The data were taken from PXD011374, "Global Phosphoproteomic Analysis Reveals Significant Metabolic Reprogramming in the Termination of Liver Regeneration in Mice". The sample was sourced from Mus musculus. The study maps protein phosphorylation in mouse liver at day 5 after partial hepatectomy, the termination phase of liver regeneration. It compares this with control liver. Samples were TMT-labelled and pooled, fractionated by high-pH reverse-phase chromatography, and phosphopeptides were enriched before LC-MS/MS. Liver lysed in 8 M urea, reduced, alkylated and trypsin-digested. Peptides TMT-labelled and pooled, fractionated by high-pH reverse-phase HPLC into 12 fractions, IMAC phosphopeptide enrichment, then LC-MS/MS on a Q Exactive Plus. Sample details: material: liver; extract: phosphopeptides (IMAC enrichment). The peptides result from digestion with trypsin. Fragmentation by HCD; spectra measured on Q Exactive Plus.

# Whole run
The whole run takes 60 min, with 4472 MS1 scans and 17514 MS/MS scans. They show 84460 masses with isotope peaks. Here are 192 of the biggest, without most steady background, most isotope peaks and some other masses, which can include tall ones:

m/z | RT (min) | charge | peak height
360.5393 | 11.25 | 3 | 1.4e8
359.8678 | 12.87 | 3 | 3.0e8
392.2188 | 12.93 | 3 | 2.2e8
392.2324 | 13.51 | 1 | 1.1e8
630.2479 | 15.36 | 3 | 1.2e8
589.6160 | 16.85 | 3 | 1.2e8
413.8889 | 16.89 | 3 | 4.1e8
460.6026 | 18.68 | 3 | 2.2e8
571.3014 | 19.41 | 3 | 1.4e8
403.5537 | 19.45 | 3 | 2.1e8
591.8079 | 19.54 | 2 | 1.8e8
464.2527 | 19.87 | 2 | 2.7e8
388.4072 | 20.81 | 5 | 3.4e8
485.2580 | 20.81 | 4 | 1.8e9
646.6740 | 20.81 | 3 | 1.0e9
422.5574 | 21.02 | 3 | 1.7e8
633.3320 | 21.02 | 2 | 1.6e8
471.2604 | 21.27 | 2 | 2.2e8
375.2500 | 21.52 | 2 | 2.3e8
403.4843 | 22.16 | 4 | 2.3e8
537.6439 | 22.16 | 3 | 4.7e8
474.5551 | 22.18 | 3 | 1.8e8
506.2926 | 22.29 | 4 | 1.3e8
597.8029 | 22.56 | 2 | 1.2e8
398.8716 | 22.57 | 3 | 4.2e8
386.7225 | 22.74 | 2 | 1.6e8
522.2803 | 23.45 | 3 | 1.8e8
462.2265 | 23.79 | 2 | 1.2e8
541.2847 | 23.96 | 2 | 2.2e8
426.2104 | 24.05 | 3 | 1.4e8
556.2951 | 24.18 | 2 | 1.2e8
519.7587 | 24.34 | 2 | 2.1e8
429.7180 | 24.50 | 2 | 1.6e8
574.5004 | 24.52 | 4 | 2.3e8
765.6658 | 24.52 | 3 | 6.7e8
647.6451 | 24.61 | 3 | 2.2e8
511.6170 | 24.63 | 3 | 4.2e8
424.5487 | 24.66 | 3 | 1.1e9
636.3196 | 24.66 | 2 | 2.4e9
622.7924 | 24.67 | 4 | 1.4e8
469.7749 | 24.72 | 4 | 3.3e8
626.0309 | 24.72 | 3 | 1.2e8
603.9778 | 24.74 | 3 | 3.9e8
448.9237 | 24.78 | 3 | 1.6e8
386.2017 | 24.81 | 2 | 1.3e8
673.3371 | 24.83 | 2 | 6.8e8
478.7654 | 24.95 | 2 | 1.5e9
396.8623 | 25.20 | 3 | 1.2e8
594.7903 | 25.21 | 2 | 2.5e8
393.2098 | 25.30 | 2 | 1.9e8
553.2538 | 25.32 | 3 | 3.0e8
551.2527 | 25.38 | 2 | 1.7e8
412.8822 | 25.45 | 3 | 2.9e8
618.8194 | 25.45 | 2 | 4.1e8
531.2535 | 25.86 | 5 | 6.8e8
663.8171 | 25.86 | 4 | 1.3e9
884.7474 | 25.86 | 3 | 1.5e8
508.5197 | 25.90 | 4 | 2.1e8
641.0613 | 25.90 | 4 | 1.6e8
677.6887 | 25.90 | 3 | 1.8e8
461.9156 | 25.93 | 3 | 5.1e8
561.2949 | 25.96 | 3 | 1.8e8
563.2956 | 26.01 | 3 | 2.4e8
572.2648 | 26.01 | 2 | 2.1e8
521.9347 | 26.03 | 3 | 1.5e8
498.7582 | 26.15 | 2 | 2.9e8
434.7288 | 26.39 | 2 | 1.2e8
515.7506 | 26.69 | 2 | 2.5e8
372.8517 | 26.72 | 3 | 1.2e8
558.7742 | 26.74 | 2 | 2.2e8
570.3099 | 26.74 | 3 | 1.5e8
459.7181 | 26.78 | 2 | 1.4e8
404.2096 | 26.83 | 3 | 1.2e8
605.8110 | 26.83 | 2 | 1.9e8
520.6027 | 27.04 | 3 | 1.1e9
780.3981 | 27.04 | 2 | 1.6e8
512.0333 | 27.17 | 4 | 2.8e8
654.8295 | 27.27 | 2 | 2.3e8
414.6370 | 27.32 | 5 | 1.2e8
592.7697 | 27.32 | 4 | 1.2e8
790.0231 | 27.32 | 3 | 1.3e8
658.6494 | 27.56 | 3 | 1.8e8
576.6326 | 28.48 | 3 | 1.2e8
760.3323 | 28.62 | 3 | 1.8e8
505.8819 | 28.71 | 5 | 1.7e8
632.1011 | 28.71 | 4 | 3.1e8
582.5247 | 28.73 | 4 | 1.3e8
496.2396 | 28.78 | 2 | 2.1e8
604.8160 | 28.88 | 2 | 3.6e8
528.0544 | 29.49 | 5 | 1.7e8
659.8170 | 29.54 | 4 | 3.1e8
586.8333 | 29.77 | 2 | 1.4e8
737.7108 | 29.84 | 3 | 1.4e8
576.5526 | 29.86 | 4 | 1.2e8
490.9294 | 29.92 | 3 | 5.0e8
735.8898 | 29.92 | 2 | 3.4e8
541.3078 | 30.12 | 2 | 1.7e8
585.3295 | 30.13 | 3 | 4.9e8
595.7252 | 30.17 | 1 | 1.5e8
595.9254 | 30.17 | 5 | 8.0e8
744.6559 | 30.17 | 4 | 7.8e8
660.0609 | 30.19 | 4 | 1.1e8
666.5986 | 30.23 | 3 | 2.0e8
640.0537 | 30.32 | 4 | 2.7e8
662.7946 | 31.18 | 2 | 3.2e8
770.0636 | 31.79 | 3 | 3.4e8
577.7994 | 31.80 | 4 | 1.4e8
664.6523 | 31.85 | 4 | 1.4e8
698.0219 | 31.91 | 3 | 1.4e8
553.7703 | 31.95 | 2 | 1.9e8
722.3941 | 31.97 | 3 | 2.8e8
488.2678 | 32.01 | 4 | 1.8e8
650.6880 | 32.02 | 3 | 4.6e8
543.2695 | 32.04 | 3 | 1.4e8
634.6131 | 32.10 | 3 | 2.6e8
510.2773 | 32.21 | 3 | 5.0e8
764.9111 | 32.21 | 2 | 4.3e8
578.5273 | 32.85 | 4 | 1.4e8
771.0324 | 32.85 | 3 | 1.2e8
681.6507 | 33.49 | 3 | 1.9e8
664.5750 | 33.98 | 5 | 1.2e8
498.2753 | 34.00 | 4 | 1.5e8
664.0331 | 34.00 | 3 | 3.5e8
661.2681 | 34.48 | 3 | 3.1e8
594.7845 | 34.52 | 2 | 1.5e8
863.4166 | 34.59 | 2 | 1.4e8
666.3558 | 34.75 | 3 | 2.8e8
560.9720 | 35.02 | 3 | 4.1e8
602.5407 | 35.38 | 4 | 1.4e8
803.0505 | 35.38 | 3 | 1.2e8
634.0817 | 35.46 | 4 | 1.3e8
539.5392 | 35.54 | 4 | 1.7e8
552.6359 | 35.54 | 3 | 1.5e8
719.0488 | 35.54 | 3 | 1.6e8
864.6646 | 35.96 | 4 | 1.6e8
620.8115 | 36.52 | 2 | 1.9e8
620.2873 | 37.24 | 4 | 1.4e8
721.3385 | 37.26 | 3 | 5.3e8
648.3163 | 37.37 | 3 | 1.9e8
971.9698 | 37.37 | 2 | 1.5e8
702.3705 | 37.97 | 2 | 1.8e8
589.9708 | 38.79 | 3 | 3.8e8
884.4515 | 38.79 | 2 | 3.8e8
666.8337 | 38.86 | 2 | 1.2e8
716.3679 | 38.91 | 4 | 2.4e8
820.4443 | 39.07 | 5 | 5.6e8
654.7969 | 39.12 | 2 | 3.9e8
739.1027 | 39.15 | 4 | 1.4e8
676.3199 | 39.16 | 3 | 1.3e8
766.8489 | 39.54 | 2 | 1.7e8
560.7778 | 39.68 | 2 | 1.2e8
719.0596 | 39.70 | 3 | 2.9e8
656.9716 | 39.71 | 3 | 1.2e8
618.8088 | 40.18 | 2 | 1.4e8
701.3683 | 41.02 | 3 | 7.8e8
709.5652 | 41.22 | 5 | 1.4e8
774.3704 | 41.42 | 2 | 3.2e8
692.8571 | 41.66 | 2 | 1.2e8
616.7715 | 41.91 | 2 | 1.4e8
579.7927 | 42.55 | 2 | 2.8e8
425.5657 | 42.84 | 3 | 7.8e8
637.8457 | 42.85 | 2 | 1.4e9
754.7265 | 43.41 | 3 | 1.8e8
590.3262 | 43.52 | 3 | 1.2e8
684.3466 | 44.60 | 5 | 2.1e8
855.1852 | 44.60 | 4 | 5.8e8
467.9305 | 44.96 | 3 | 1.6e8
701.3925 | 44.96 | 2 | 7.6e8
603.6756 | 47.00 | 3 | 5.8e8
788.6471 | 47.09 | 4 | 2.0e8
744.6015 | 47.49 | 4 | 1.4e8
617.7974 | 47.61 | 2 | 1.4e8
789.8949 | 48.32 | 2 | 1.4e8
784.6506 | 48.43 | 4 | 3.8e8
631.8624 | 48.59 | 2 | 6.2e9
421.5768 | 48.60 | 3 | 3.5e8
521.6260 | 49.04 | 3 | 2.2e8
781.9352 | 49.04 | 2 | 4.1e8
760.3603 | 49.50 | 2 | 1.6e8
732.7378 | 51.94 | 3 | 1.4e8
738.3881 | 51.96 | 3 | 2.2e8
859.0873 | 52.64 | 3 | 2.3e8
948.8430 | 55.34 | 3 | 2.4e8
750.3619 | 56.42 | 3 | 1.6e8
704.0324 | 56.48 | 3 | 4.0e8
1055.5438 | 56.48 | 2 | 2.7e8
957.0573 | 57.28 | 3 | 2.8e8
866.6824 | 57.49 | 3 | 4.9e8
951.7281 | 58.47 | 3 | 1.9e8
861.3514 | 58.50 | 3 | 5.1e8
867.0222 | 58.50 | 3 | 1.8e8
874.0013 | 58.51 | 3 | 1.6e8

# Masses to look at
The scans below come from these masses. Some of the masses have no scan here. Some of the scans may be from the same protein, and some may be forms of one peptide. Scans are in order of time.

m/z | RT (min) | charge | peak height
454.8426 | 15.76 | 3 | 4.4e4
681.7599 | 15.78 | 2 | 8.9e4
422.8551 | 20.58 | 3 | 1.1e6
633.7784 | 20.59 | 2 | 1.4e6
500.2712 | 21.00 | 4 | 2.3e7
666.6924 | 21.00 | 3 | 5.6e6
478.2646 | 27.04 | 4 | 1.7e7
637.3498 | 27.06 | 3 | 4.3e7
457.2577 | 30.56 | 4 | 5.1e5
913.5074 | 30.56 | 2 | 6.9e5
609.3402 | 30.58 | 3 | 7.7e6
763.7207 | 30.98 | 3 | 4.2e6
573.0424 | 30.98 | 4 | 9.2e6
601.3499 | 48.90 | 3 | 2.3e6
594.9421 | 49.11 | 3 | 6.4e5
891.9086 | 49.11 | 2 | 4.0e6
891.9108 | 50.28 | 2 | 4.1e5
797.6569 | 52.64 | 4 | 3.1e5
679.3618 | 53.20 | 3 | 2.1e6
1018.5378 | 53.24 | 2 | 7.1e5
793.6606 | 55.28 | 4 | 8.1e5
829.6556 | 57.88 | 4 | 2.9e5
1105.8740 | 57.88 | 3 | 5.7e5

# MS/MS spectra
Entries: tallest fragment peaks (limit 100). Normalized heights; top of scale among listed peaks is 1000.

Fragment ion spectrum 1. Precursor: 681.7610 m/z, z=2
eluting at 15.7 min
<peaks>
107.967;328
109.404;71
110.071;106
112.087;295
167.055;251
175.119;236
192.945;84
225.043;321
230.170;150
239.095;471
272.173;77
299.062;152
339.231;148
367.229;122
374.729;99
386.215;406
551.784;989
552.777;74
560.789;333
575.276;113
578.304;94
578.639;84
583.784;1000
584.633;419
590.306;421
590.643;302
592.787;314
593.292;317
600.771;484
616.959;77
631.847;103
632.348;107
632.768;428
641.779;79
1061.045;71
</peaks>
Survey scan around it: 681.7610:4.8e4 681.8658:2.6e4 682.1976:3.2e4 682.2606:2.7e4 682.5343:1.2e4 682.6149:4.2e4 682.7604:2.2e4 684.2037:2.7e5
Suggested sequence: (+229.16)-HM(+15.99)S(+79.97)ES(+79.97)PNR 90%
What each peak is: 110.071 (immonium H), 112.087 (immonium R-NH3), 175.119 (y1), 230.170 (intact tag), 339.231 (a1), 367.229 (b1), 386.215 (y3), 632.768 (precursor-H3PO4²⁺)

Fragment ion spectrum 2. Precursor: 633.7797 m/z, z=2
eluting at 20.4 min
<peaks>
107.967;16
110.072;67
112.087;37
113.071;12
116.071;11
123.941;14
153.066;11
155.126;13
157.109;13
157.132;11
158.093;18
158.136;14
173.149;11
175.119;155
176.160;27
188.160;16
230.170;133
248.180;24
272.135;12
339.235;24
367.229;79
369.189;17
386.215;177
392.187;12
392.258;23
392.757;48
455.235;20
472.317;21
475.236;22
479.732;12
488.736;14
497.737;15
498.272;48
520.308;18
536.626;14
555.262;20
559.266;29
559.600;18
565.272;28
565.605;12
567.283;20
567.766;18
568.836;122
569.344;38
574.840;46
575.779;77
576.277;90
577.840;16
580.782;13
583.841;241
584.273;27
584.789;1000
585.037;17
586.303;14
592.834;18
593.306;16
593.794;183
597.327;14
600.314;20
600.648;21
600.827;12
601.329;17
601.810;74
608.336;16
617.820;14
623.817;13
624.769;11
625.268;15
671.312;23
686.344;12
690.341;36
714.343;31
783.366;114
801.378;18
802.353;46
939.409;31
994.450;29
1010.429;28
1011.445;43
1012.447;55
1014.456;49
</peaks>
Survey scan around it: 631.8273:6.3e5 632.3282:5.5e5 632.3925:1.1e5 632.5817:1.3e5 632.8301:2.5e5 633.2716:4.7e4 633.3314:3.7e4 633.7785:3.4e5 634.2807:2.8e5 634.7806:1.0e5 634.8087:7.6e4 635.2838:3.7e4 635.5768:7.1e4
Compared with scan 1, this peptide measures about 95.96 Da lighter. Shared peaks include that scan's b1, y1 and y3.
Suggested sequence: (+229.16)-HMSES(+79.97)PNR 99%
What each peak is: 110.072 (immonium H), 112.087 (immonium R-NH3), 157.109 (y1-H2O), 158.093 (y1-NH3), 175.119 (y1), 230.170 (intact tag), 272.135 (y2-NH3), 339.235 (a1), 367.229 (b1), 369.189 (y3-NH3), 386.215 (y3), 392.187 (b5-H3PO4²⁺), 455.235 (y4-H3PO4), 497.737 (b7-H3PO4²⁺), 498.272 (b2), 584.273 (y5-H3PO4), 584.789 (precursor-H3PO4²⁺), 624.769 (precursor-H2O²⁺), 625.268 (precursor-NH3²⁺), 671.312 (y6-H3PO4), 714.343 (b4), 783.366 (b5-H3PO4), 802.353 (y7-H3PO4)

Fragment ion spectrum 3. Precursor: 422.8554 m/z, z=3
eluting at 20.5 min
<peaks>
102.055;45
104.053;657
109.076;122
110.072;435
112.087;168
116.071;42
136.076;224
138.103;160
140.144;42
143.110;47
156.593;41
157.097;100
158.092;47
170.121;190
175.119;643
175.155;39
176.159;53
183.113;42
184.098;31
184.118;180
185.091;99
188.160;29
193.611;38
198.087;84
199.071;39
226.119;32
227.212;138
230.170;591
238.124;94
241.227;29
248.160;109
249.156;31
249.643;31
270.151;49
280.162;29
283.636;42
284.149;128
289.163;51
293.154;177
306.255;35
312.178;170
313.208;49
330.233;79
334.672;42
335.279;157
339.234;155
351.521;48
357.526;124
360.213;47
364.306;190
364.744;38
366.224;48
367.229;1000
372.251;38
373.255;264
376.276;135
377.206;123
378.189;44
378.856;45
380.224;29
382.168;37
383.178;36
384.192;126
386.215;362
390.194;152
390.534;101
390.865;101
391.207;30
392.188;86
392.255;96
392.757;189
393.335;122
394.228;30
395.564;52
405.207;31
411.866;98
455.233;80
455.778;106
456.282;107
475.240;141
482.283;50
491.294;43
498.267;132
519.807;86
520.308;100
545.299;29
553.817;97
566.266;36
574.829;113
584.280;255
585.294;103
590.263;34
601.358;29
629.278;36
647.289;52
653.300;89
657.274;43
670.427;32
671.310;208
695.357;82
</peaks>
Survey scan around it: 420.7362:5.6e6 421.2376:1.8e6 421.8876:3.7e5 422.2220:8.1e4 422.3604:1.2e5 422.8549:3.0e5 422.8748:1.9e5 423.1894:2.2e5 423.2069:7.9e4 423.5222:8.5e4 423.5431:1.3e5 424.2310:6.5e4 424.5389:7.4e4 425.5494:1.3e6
The same neutral mass as scan 2, in a different charge state and at about the same time. The peaks in common include scan 2's b1, b2, y1 and y3.
Suggested sequence: (+229.16)-HMSES(+79.97)PNR 98%
What each peak is: 102.055 (immonium E), 104.053 (immonium M), 110.072 (immonium H), 112.087 (immonium R-NH3), 158.092 (y1-NH3), 175.119 (y1), 184.118 (b1²⁺), 193.611 (y3²⁺), 230.170 (intact tag), 284.149 (b3-H2O²⁺), 289.163 (y2), 293.154 (b3²⁺), 339.234 (a1), 367.229 (b1), 386.215 (y3), 390.194 (precursor-H3PO4³⁺), 392.188 (b5-H3PO4²⁺), 455.233 (y4-H3PO4), 498.267 (b2), 584.280 (y5-H3PO4), 671.310 (y6-H3PO4)

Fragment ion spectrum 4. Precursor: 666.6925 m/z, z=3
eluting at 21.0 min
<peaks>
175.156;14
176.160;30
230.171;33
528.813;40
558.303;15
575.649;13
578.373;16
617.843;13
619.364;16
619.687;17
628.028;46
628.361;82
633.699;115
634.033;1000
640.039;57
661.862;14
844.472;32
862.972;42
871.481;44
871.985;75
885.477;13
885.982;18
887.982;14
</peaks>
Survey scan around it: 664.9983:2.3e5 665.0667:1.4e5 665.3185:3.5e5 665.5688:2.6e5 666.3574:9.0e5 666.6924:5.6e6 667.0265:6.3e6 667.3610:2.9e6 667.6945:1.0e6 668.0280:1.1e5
Suggested sequence: (+229.16)-S(+79.97)K(+229.16)ERDHETTK(+229.16) 90%
What each peak is: 230.171 (intact tag), 528.813 (b5-H3PO4²⁺), 558.303 (y7²⁺), 578.373 (y3), 634.033 (precursor-H3PO4³⁺), 661.862 (b7-H3PO4²⁺), 844.472 (y5)

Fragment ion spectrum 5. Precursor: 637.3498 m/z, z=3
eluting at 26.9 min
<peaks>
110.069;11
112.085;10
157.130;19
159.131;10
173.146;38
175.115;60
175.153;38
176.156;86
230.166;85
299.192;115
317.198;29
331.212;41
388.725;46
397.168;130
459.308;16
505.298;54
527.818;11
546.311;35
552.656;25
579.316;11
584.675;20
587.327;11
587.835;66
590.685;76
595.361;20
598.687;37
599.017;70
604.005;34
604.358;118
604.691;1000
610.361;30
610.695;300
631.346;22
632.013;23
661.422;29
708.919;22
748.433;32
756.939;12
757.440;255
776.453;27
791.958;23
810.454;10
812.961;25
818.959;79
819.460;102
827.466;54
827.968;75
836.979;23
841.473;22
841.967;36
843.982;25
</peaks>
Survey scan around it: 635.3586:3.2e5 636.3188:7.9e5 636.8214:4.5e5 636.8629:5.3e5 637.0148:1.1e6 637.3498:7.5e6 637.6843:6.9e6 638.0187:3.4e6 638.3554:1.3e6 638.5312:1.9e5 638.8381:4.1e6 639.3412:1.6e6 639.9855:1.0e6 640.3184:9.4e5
Suggested sequence: (+229.16)-S(+79.97)PPK(+229.16)ADDK(+229.16)ER 90%
What each peak is: 331.212 (y3²⁺), 388.725 (y4²⁺), 397.168 (b1), 505.298 (y9³⁺), 604.691 (precursor-H3PO4³⁺), 631.346 (precursor-H2O³⁺), 661.422 (y3), 708.919 (y8²⁺), 748.433 (y9-H2O²⁺), 757.440 (y9²⁺), 776.453 (y4)

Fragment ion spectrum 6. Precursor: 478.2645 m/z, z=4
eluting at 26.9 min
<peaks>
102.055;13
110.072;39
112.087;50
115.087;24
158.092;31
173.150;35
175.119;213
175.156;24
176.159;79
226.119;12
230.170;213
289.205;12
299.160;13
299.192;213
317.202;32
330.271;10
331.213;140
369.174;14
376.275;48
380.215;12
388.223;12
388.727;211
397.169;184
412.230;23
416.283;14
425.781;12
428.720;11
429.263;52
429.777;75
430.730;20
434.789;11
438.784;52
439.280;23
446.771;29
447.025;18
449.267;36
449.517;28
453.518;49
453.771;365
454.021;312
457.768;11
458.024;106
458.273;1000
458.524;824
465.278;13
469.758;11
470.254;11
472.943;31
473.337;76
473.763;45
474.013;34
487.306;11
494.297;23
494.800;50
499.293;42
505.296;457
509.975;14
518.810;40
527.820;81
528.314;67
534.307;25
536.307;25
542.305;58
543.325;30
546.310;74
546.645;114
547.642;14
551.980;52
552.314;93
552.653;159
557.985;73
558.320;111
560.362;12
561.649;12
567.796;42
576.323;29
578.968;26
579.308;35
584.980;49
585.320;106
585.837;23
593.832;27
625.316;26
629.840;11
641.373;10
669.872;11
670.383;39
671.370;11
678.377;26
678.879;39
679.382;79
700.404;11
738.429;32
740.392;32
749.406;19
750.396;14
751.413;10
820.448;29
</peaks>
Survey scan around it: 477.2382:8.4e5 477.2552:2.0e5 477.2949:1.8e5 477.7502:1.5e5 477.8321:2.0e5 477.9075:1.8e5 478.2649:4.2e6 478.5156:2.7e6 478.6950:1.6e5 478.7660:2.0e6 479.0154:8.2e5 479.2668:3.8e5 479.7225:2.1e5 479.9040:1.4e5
Same neutral mass as scan 5, in a different charge state and at about the same time. Shared peaks include scan 5's b1, y3²⁺, y4²⁺ and y9³⁺.
Suggested sequence: (+229.16)-S(+79.97)PPK(+229.16)ADDK(+229.16)ER 98%
What each peak is: 102.055 (immonium E), 112.087 (immonium R-NH3), 158.092 (y1-NH3), 175.119 (y1), 230.170 (intact tag), 331.213 (y3²⁺), 369.174 (a1), 380.215 (y4-NH3²⁺), 388.727 (y4²⁺), 397.169 (b1), 425.781 (b4-H3PO4²⁺), 453.771 (precursor-H3PO4⁴⁺), 454.021 (precursor-H3PO4⁴⁺ 13C), 472.943 (y8³⁺), 473.763 (precursor-H2O⁴⁺), 474.013 (precursor-NH3⁴⁺), 505.296 (y9³⁺), 518.810 (b6-H3PO4²⁺), 567.796 (b6²⁺), 576.323 (b7-H3PO4²⁺), 579.308 (b9³⁺), 625.316 (b7²⁺), 700.404 (y8-NH3²⁺), 738.429 (internal PPK(+229.16)AD)

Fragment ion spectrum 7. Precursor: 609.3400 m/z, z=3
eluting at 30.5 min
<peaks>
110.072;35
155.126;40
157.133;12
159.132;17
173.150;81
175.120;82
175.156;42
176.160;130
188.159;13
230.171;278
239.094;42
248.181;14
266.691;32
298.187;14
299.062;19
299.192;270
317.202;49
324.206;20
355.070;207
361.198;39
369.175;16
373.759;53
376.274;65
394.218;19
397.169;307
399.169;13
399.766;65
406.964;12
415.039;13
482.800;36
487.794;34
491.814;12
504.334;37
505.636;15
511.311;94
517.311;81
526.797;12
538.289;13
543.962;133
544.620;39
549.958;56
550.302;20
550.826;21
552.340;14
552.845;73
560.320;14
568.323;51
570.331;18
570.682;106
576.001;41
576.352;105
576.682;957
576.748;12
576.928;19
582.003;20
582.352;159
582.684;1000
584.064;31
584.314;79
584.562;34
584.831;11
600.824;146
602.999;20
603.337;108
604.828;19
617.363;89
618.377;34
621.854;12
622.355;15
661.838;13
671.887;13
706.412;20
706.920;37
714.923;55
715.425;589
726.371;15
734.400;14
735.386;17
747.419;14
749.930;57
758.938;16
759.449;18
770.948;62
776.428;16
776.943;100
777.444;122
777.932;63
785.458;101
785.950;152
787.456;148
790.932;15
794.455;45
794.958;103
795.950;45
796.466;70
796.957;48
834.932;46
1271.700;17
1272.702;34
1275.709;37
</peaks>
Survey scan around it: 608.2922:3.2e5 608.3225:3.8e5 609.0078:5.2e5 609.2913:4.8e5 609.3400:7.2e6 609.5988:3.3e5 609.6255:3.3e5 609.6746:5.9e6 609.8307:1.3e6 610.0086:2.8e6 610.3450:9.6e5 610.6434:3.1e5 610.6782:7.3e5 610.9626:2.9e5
Suggested sequence: (+229.16)-S(+79.97)PVEK(+229.16)ENQK(+229.16) 99%
What each peak is: 230.171 (intact tag), 369.175 (a1), 376.274 (y1), 397.169 (b1), 504.334 (y2), 552.845 (y5²⁺), 576.682 (precursor-H3PO4³⁺), 603.337 (precursor-H2O³⁺), 617.363 (y6²⁺), 618.377 (y3), 661.838 (b7²⁺), 706.412 (y8-H2O²⁺), 715.425 (y8²⁺), 747.419 (y4)

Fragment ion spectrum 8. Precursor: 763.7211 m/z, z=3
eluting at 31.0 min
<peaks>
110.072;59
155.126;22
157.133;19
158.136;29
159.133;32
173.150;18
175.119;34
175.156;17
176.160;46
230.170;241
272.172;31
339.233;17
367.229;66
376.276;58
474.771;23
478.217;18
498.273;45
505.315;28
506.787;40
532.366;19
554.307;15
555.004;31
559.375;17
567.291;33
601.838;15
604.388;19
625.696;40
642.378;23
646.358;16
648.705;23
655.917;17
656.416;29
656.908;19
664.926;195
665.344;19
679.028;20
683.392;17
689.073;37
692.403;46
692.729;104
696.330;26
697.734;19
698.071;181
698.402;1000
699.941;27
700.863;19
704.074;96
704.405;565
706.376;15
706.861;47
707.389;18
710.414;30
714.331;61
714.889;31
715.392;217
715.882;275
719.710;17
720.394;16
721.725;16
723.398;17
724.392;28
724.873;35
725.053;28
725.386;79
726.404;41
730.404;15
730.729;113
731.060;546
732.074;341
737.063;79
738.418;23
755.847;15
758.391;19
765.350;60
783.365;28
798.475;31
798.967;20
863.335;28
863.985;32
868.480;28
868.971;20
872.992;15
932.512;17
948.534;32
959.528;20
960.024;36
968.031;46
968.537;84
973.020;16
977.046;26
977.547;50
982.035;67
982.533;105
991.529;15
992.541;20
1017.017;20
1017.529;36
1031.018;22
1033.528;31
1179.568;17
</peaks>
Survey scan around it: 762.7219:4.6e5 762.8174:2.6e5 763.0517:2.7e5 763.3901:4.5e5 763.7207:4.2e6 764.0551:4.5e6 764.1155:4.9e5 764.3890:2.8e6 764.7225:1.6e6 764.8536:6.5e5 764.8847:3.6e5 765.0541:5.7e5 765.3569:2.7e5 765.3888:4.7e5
Suggested sequence: (+229.16)-HMS(+79.97)ES(+79.97)PNRK(+229.16)VEK(+229.16) 99%
What each peak is: 110.072 (immonium H), 230.170 (intact tag), 339.233 (a1), 367.229 (b1), 376.276 (y1), 498.273 (b2), 505.315 (y2), 559.375 (y5²⁺), 567.291 (b3-H3PO4), 604.388 (y3), 655.917 (y7-H2O²⁺), 656.416 (y7-NH3²⁺), 664.926 (y7²⁺), 696.330 (b4-H3PO4), 731.060 (precursor-H3PO4³⁺), 863.335 (b5-H3PO4)

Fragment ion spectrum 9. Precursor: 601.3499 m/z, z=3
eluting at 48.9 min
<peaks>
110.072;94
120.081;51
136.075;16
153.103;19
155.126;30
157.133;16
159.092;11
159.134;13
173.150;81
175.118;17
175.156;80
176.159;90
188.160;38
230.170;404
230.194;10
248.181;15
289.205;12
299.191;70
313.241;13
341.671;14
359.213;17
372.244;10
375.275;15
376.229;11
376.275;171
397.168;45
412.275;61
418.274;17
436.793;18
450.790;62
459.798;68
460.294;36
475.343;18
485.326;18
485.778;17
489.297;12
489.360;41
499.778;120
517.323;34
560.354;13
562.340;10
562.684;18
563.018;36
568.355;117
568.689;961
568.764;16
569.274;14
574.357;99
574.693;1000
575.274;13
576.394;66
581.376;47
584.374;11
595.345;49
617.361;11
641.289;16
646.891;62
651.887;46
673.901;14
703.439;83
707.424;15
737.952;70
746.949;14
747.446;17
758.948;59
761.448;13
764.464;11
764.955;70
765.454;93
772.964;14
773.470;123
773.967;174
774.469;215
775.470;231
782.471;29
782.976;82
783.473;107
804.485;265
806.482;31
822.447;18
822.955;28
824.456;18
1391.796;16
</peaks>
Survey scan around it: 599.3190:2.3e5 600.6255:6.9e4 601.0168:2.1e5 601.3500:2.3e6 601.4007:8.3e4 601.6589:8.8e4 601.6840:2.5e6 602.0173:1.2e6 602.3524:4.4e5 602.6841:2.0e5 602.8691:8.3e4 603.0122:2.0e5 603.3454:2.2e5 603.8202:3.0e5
Suggested sequence: (+229.16)-S(+79.97)IMK(+229.16)PMSLK(+229.16) 99%
What each peak is: 230.170 (intact tag), 376.275 (y1), 397.168 (b1), 412.275 (b2-H3PO4), 450.790 (b4-H3PO4²⁺), 489.360 (y2), 499.778 (b4²⁺), 568.689 (precursor-H3PO4³⁺), 576.394 (y3), 581.376 (y6²⁺), 595.345 (precursor-H2O³⁺), 641.289 (b3), 646.891 (y7²⁺), 703.439 (y8²⁺), 707.424 (y4), 804.485 (y5)

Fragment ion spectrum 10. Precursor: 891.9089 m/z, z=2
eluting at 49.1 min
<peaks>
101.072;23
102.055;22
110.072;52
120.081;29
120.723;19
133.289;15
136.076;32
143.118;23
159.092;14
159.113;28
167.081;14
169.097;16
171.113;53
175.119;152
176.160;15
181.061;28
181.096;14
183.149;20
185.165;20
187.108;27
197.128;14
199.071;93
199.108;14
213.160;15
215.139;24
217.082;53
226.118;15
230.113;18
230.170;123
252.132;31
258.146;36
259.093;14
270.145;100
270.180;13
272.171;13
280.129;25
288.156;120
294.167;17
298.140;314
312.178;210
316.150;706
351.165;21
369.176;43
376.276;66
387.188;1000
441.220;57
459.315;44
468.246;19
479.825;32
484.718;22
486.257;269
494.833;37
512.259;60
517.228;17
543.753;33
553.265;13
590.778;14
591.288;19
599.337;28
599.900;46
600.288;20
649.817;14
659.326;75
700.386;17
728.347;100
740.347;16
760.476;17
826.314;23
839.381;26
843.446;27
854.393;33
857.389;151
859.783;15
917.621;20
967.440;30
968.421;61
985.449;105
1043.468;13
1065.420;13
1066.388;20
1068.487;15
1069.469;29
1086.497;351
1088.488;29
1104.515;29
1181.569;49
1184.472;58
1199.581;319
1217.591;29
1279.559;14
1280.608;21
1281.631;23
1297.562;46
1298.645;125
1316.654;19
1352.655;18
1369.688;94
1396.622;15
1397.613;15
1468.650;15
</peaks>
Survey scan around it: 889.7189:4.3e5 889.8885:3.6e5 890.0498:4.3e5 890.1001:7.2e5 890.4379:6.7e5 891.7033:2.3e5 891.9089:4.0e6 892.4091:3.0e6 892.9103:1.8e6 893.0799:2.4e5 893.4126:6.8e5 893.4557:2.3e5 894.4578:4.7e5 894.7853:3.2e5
Suggested sequence: (+42.01)-SSVAVLTQES(+79.97)FAEHR 99%
What each peak is: 101.072 (immonium Q), 102.055 (a1), 110.072 (immonium H), 120.081 (immonium F), 143.118 (internal VA-CO), 159.113 (internal SV-CO), 169.097 (internal SV-H2O), 171.113 (internal VA), 175.119 (y1), 185.165 (internal VL-CO), 187.108 (internal SV), 197.128 (internal LT-H2O), 199.071 (b2-H2O), 213.160 (internal VL), 215.139 (internal LT), 217.082 (b2), 230.113 (internal TQ), 258.146 (internal SVA), 270.180 (internal VAV), 288.156 (a3), 294.167 (y2-H2O), 298.140 (b3-H2O), 312.178 (y2), 316.150 (b3), 369.176 (b4-H2O), 387.188 (b4), 441.220 (y3), 468.246 (b5-H2O), 486.257 (b5), 512.259 (y4), 543.753 (y9-H3PO4²⁺), 599.337 (b6), 600.288 (y10-H3PO4²⁺), 659.326 (y5), 700.386 (b7), 728.347 (y6-H3PO4), 857.389 (y7-H3PO4), 985.449 (y8-H3PO4), 1065.420 (y8-H2O), 1066.388 (y8-NH3), 1086.497 (y9-H3PO4), 1184.472 (y9), 1199.581 (y10-H3PO4), 1279.559 (y10-H2O), 1297.562 (y10), 1298.645 (y11-H3PO4), 1369.688 (y12-H3PO4), 1396.622 (y11), 1397.613 (y11 13C)

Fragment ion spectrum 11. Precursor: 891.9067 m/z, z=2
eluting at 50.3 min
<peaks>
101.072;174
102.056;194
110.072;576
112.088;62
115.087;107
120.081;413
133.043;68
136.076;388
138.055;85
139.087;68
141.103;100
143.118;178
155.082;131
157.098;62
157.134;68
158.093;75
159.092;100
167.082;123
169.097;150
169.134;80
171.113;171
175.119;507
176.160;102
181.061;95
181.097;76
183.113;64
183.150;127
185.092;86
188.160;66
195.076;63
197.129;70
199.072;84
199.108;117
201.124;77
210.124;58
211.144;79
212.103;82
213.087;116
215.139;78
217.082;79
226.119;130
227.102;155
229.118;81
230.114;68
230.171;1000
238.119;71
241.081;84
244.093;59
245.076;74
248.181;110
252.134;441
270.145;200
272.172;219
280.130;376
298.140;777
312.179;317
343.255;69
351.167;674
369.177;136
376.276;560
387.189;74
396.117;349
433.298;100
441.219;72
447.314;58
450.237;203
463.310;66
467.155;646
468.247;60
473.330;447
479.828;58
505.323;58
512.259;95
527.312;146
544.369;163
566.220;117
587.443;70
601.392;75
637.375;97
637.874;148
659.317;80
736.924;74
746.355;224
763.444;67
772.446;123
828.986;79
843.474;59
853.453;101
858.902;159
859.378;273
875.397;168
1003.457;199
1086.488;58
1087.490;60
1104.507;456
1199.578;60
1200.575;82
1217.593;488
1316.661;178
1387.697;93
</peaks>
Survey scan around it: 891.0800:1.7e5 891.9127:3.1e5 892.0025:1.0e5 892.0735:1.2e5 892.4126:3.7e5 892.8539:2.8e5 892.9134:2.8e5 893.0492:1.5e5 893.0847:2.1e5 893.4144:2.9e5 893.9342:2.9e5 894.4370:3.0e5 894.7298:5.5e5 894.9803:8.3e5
Same precursor as scan 10. A modification may sit on another residue here, which would move the fragments between the two sites. The peaks in common include scan 10's y1, y2, y3, y4 and y5.
Suggested sequence: (+42.01)-SS(+79.97)VAVLTQESFAEHR 70%; (+42.01)-S(+79.97)SVAVLTQESFAEHR 30%
Same sequence; the site is what is uncertain.
What each peak is, taking the likeliest candidate: 101.072 (immonium Q), 102.056 (a1), 110.072 (immonium H), 112.088 (immonium R-NH3), 120.081 (immonium F), 158.093 (y1-NH3), 175.119 (y1), 199.072 (b2-H3PO4), 298.140 (b3-H3PO4), 312.179 (y2), 369.177 (b4-H3PO4), 396.117 (b3), 441.219 (y3), 467.155 (b4), 468.247 (b5-H3PO4), 512.259 (y4), 566.220 (b5), 659.317 (y5), 746.355 (y6), 875.397 (y7), 1003.457 (y8), 1086.488 (y9-H2O), 1087.490 (y9-NH3), 1104.507 (y9), 1199.578 (y10-H2O), 1200.575 (y10-NH3), 1217.593 (y10), 1316.661 (y11), 1387.697 (y12)

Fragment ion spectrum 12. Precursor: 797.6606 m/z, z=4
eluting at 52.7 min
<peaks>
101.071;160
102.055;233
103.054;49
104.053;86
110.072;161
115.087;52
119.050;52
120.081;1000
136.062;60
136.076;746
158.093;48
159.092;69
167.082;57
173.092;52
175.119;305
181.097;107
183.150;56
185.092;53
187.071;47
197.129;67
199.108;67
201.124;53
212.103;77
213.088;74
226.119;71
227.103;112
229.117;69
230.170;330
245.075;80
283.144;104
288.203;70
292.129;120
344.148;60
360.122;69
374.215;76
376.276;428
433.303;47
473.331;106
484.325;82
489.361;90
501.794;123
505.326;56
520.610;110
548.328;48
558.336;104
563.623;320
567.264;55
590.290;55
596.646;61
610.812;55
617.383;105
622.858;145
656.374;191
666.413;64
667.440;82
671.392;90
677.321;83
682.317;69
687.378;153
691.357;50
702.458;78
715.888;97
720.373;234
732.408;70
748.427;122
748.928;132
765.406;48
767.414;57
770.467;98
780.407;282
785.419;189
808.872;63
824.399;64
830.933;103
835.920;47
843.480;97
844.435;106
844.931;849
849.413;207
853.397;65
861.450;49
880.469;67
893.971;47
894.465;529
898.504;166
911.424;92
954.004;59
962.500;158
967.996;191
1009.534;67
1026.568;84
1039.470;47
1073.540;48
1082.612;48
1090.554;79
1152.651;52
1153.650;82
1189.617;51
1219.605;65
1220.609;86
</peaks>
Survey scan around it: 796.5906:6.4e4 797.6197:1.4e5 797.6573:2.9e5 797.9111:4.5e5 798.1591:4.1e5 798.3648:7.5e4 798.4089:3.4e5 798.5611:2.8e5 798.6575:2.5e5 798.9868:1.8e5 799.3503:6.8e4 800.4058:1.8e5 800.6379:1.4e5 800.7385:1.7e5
Suggested sequence: (+229.16)-K(+229.16)DYHIEEGEEVFYQLEGDM(+15.99)ILR 99%
What each peak is: 101.071 (immonium Q), 102.055 (immonium E), 104.053 (immonium M), 110.072 (immonium H), 120.081 (immonium F), 136.076 (immonium Y), 158.093 (y1-NH3), 175.119 (y1), 187.071 (internal EG), 201.124 (internal EV-CO), 229.117 (internal EV), 230.170 (intact tag), 288.203 (y2), 292.129 (internal YQ), 484.325 (y4-CH4SO), 501.794 (b4²⁺), 520.610 (b9³⁺), 548.328 (y4), 558.336 (b5²⁺), 563.623 (b10³⁺), 596.646 (b11³⁺), 622.858 (b6²⁺), 656.374 (y6-CH4SO), 687.378 (b7²⁺), 702.458 (b2), 715.888 (b8²⁺), 720.373 (y6), 780.407 (b9²⁺), 785.419 (y7-CH4SO), 835.920 (b10-H2O²⁺), 844.931 (b10²⁺), 849.413 (y7), 894.465 (b11²⁺), 898.504 (y8-CH4SO), 962.500 (y8), 967.996 (b12²⁺), 1073.540 (y9-NH3), 1090.554 (y9), 1189.617 (y10-CH4SO)

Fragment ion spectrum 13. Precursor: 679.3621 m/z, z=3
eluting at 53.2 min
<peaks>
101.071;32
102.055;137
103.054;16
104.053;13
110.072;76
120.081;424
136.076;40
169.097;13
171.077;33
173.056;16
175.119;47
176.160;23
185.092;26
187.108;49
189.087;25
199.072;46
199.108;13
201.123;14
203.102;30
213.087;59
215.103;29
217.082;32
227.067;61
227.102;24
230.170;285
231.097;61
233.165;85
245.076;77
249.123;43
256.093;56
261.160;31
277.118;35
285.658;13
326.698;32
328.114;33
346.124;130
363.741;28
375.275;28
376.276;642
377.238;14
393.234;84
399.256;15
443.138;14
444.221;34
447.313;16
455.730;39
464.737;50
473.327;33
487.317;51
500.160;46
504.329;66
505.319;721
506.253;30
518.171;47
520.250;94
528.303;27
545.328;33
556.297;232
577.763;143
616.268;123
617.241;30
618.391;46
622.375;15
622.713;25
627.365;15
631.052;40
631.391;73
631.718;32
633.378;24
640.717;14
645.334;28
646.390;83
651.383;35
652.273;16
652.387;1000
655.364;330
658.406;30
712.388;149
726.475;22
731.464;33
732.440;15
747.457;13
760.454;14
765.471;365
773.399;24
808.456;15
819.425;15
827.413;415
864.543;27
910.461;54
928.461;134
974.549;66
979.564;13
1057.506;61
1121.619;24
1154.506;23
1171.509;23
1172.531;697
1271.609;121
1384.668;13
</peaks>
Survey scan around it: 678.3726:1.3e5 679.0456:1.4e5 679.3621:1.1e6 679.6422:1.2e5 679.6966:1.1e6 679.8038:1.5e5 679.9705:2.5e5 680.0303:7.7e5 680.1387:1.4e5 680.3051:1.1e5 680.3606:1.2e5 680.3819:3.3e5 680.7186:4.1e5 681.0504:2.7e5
Suggested sequence: (+229.16)-YYVGDTEDVLFEK(+229.16) 99%
What each peak is: 102.055 (immonium E), 120.081 (immonium F), 136.076 (immonium Y), 173.056 (internal GD), 187.108 (internal DV-CO), 189.087 (internal DT-CO), 199.072 (internal DT-H2O), 203.102 (internal TE-CO), 213.087 (internal TE-H2O), 215.103 (internal DV), 217.082 (internal DT), 227.067 (internal ED-H2O), 230.170 (intact tag), 231.097 (internal TE), 233.165 (internal LF-CO), 245.076 (internal ED), 249.123 (internal FE-CO), 261.160 (internal LF), 277.118 (internal FE), 326.698 (y3²⁺), 328.114 (internal DTE-H2O), 346.124 (internal DTE), 376.276 (y1), 393.234 (b1), 505.319 (y2), 528.303 (a2), 556.297 (b2), 627.365 (a3), 652.387 (y3), 655.364 (b3), 712.388 (b4), 747.457 (y4-H2O), 765.471 (y4), 827.413 (b5), 864.543 (y5), 928.461 (b6), 979.564 (y6), 1057.506 (b7), 1172.531 (b8), 1271.609 (b9)

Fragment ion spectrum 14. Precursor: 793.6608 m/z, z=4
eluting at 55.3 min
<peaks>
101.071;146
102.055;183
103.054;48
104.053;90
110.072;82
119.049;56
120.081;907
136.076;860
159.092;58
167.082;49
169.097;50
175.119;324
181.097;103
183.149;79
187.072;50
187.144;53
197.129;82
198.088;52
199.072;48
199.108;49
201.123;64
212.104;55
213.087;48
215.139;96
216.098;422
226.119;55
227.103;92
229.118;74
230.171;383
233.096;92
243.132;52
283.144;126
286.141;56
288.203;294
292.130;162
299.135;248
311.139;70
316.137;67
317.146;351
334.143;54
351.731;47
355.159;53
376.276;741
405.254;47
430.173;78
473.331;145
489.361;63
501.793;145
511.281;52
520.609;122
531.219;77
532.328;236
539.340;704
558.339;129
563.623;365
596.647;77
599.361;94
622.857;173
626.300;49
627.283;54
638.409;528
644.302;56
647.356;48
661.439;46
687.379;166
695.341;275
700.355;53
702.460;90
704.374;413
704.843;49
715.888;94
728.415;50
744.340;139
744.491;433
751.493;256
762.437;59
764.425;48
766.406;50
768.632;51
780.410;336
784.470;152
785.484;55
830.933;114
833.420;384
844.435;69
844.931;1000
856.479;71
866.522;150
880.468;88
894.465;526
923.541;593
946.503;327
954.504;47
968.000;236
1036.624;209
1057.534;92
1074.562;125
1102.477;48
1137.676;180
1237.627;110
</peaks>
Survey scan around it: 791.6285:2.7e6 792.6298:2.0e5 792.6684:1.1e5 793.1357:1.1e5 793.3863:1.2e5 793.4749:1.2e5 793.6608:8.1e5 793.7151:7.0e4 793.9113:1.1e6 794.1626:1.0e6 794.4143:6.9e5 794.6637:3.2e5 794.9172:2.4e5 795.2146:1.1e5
Against scan 12, this peptide measures about 16.00 Da lighter. Recurring here: scan 12's b9³⁺, b10²⁺, b10³⁺, b11²⁺, b11³⁺, b12²⁺, y1 and y2. Moved by the same mass: scan 12's y4 to 532.328, y6 to 704.374, y7 to 833.420, y8 to 946.503, y9 to 1074.562.
Suggested sequence: (+229.16)-K(+229.16)DYHIEEGEEVFYQLEGDMILR 99%
What each peak is: 101.071 (immonium Q), 102.055 (immonium E), 104.053 (immonium M), 110.072 (immonium H), 120.081 (immonium F), 136.076 (immonium Y), 175.119 (y1), 187.072 (internal EG), 201.123 (internal EV-CO), 215.139 (internal IE-CO), 229.118 (internal EV), 230.171 (intact tag), 243.132 (internal IE), 283.144 (internal FY-CO), 288.203 (y2), 292.130 (internal YQ), 311.139 (internal FY), 351.731 (b2²⁺), 501.793 (b4²⁺), 520.609 (b9³⁺), 532.328 (y4), 558.339 (b5²⁺), 563.623 (b10³⁺), 596.647 (b11³⁺), 622.857 (b6²⁺), 647.356 (y5), 687.379 (b7²⁺), 702.460 (b2), 704.374 (y6), 715.888 (b8²⁺), 780.410 (b9²⁺), 833.420 (y7), 844.931 (b10²⁺), 894.465 (b11²⁺), 946.503 (y8), 968.000 (b12²⁺), 1057.534 (y9-NH3), 1074.562 (y9), 1237.627 (y10)

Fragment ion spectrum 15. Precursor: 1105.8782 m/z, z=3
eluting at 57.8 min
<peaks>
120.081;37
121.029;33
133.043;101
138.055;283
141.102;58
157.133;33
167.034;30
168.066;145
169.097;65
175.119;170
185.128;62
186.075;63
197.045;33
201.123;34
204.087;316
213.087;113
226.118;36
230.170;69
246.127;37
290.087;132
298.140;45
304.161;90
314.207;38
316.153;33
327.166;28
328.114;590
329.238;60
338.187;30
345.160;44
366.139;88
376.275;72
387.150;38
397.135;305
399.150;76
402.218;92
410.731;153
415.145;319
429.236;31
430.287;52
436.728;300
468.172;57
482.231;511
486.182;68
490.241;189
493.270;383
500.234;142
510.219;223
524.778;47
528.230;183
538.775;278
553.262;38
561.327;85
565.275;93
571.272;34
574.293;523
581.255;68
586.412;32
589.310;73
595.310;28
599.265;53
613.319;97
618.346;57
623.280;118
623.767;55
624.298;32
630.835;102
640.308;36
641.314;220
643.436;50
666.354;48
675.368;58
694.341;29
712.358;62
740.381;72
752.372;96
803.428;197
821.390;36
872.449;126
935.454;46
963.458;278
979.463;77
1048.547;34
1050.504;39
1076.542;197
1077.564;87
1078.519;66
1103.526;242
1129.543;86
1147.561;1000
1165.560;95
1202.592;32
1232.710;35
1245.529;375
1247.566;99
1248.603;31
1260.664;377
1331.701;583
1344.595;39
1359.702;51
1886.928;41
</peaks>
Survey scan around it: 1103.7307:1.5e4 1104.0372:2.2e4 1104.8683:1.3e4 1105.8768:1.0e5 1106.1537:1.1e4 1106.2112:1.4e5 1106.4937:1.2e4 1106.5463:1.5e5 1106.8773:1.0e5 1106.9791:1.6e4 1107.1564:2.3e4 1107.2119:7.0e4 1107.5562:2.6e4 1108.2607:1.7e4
Suggested sequence: (+229.16)-VTMGGQC(+57.02)IALAPDDSLLVPAGTS(+79.97)YVWER 80%; (+229.16)-VTMGGQC(+57.02)IALAPDDSLLVPAGT(+79.97)SYVWER 10%
Same sequence; the site is what is uncertain.
What each peak is, taking the likeliest candidate: 133.043 (immonium C(cam)), 175.119 (y1), 226.118 (internal PAG), 230.170 (intact tag), 298.140 (internal DSL-H2O), 304.161 (y2), 314.207 (internal SLL), 316.153 (internal DSL), 327.166 (internal PAGT), 328.114 (internal PDD), 329.238 (b1), 345.160 (internal C(+57.02)IA), 399.150 (internal APDD), 415.145 (internal PDDS), 429.236 (internal DSLL), 430.287 (b2), 490.241 (y3), 528.230 (internal PDDSL), 561.327 (b3), 589.310 (y4), 618.346 (b4), 641.314 (internal PDDSLL), 675.368 (b5), 752.372 (y5), 803.428 (b6), 821.390 (y6-H3PO4), 963.458 (b7), 979.463 (y8-H3PO4), 1048.547 (a8), 1050.504 (y9-H3PO4), 1076.542 (b8), 1245.529 (y10), 1260.664 (b10), 1331.701 (b11), 1344.595 (y11), 1359.702 (y12-H3PO4), 1886.928 (y17-H3PO4)

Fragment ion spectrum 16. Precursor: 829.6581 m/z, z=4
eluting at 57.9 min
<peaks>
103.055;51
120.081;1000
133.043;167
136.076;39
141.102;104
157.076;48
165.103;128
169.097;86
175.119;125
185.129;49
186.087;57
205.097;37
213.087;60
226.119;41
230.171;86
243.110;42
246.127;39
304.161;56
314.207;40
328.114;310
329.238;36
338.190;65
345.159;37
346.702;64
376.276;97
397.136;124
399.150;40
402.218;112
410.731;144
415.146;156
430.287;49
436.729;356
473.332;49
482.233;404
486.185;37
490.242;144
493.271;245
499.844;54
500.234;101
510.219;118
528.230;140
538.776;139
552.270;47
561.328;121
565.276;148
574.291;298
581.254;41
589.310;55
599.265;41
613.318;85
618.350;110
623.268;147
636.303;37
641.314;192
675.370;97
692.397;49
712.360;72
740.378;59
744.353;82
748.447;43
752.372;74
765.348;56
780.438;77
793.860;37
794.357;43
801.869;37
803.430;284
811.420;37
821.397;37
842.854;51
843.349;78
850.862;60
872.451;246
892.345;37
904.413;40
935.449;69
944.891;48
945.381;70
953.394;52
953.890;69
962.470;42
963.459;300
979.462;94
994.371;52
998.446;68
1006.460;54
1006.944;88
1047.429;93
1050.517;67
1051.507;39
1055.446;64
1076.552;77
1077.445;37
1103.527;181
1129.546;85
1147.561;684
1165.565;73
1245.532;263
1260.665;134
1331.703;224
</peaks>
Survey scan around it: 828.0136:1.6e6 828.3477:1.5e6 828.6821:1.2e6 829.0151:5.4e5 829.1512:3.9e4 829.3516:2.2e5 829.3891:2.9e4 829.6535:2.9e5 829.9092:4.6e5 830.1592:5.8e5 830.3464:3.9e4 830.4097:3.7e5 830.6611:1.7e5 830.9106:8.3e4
Suggested sequence: (+229.16)-VTMGGQC(+57.02)IALAPDDSLLVPAGTS(+79.97)YVWER 90%; (+229.16)-VTMGGQC(+57.02)IALAPDDSLLVPAGT(+79.97)SYVWER 10%
Same sequence; the site is what is uncertain.
What each peak is, taking the likeliest candidate: 133.043 (immonium C(cam)), 136.076 (immonium Y), 175.119 (y1), 226.119 (internal PAG), 230.171 (intact tag), 243.110 (internal GGQ), 304.161 (y2), 314.207 (internal SLL), 328.114 (internal PDD), 329.238 (b1), 345.159 (internal C(+57.02)IA), 399.150 (internal APDD), 415.146 (internal PDDS), 430.287 (b2), 490.242 (y3), 528.230 (internal PDDSL), 561.328 (b3), 589.310 (y4), 618.350 (b4), 623.268 (y10²⁺), 641.314 (internal PDDSLL), 675.370 (b5), 752.372 (y5), 803.430 (b6), 821.397 (y6-H3PO4), 963.459 (b7), 979.462 (y8-H3PO4), 1076.552 (b8), 1077.445 (y8), 1245.532 (y10), 1260.665 (b10), 1331.703 (b11)

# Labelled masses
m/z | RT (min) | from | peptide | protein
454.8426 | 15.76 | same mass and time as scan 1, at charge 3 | (+229.16)-HM(+15.99)S(+79.97)ES(+79.97)PNR | Ppig
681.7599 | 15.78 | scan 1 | (+229.16)-HM(+15.99)S(+79.97)ES(+79.97)PNR | Ppig
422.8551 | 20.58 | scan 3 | (+229.16)-HMSES(+79.97)PNR | Ppig
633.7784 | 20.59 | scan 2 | (+229.16)-HMSES(+79.97)PNR | Ppig
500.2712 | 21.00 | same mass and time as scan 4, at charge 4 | (+229.16)-S(+79.97)K(+229.16)ERDHETTK(+229.16) | Ppig
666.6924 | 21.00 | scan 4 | (+229.16)-S(+79.97)K(+229.16)ERDHETTK(+229.16) | Ppig
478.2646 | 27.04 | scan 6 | (+229.16)-S(+79.97)PPK(+229.16)ADDK(+229.16)ER | Ppig
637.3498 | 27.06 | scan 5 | (+229.16)-S(+79.97)PPK(+229.16)ADDK(+229.16)ER | Ppig
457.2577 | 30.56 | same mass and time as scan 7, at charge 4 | (+229.16)-S(+79.97)PVEK(+229.16)ENQK(+229.16) | Ppig
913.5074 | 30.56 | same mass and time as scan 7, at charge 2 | (+229.16)-S(+79.97)PVEK(+229.16)ENQK(+229.16) | Ppig
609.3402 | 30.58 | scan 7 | (+229.16)-S(+79.97)PVEK(+229.16)ENQK(+229.16) | Ppig
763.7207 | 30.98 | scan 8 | (+229.16)-HMS(+79.97)ES(+79.97)PNRK(+229.16)VEK(+229.16) | Ppig
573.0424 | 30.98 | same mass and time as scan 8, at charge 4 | (+229.16)-HMS(+79.97)ES(+79.97)PNRK(+229.16)VEK(+229.16) | Ppig
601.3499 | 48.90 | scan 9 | (+229.16)-S(+79.97)IMK(+229.16)PMSLK(+229.16) | Haao
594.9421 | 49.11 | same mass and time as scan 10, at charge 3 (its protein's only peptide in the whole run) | (+42.01)-SSVAVLTQES(+79.97)FAEHR | Hdlbp (rests on one peptide)
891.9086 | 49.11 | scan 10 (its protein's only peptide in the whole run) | (+42.01)-SSVAVLTQES(+79.97)FAEHR | Hdlbp (rests on one peptide)
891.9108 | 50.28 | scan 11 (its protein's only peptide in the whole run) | (+42.01)-SS(+79.97)VAVLTQESFAEHR (site uncertain) | Hdlbp (rests on one peptide)
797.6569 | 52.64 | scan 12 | (+229.16)-K(+229.16)DYHIEEGEEVFYQLEGDM(+15.99)ILR | Haao
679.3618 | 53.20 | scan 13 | (+229.16)-YYVGDTEDVLFEK(+229.16) | Haao
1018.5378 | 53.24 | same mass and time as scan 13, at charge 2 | (+229.16)-YYVGDTEDVLFEK(+229.16) | Haao
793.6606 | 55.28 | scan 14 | (+229.16)-K(+229.16)DYHIEEGEEVFYQLEGDMILR | Haao
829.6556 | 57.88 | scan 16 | (+229.16)-VTMGGQC(+57.02)IALAPDDSLLVPAGTS(+79.97)YVWER (site uncertain) | Haao
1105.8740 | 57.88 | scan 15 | (+229.16)-VTMGGQC(+57.02)IALAPDDSLLVPAGTS(+79.97)YVWER (site uncertain) | Haao

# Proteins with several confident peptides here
- Scans 1, 2, 3, 4, 5, 6, 7 and 8: 5 peptides of Peptidyl-prolyl cis-trans isomerase G (Ppig, A2AR02). These scans cover residues 288-297, 409-420, 488-497 and 714-722 of its 752 residues.
- Scans 9, 12, 13, 14, 15 and 16: 4 peptides of 3-hydroxyanthranilate 3,4-dioxygenase (Haao, Q78JT3). These scans cover residues 44-65, 118-130, 176-184 and 239-266 of its 286 residues.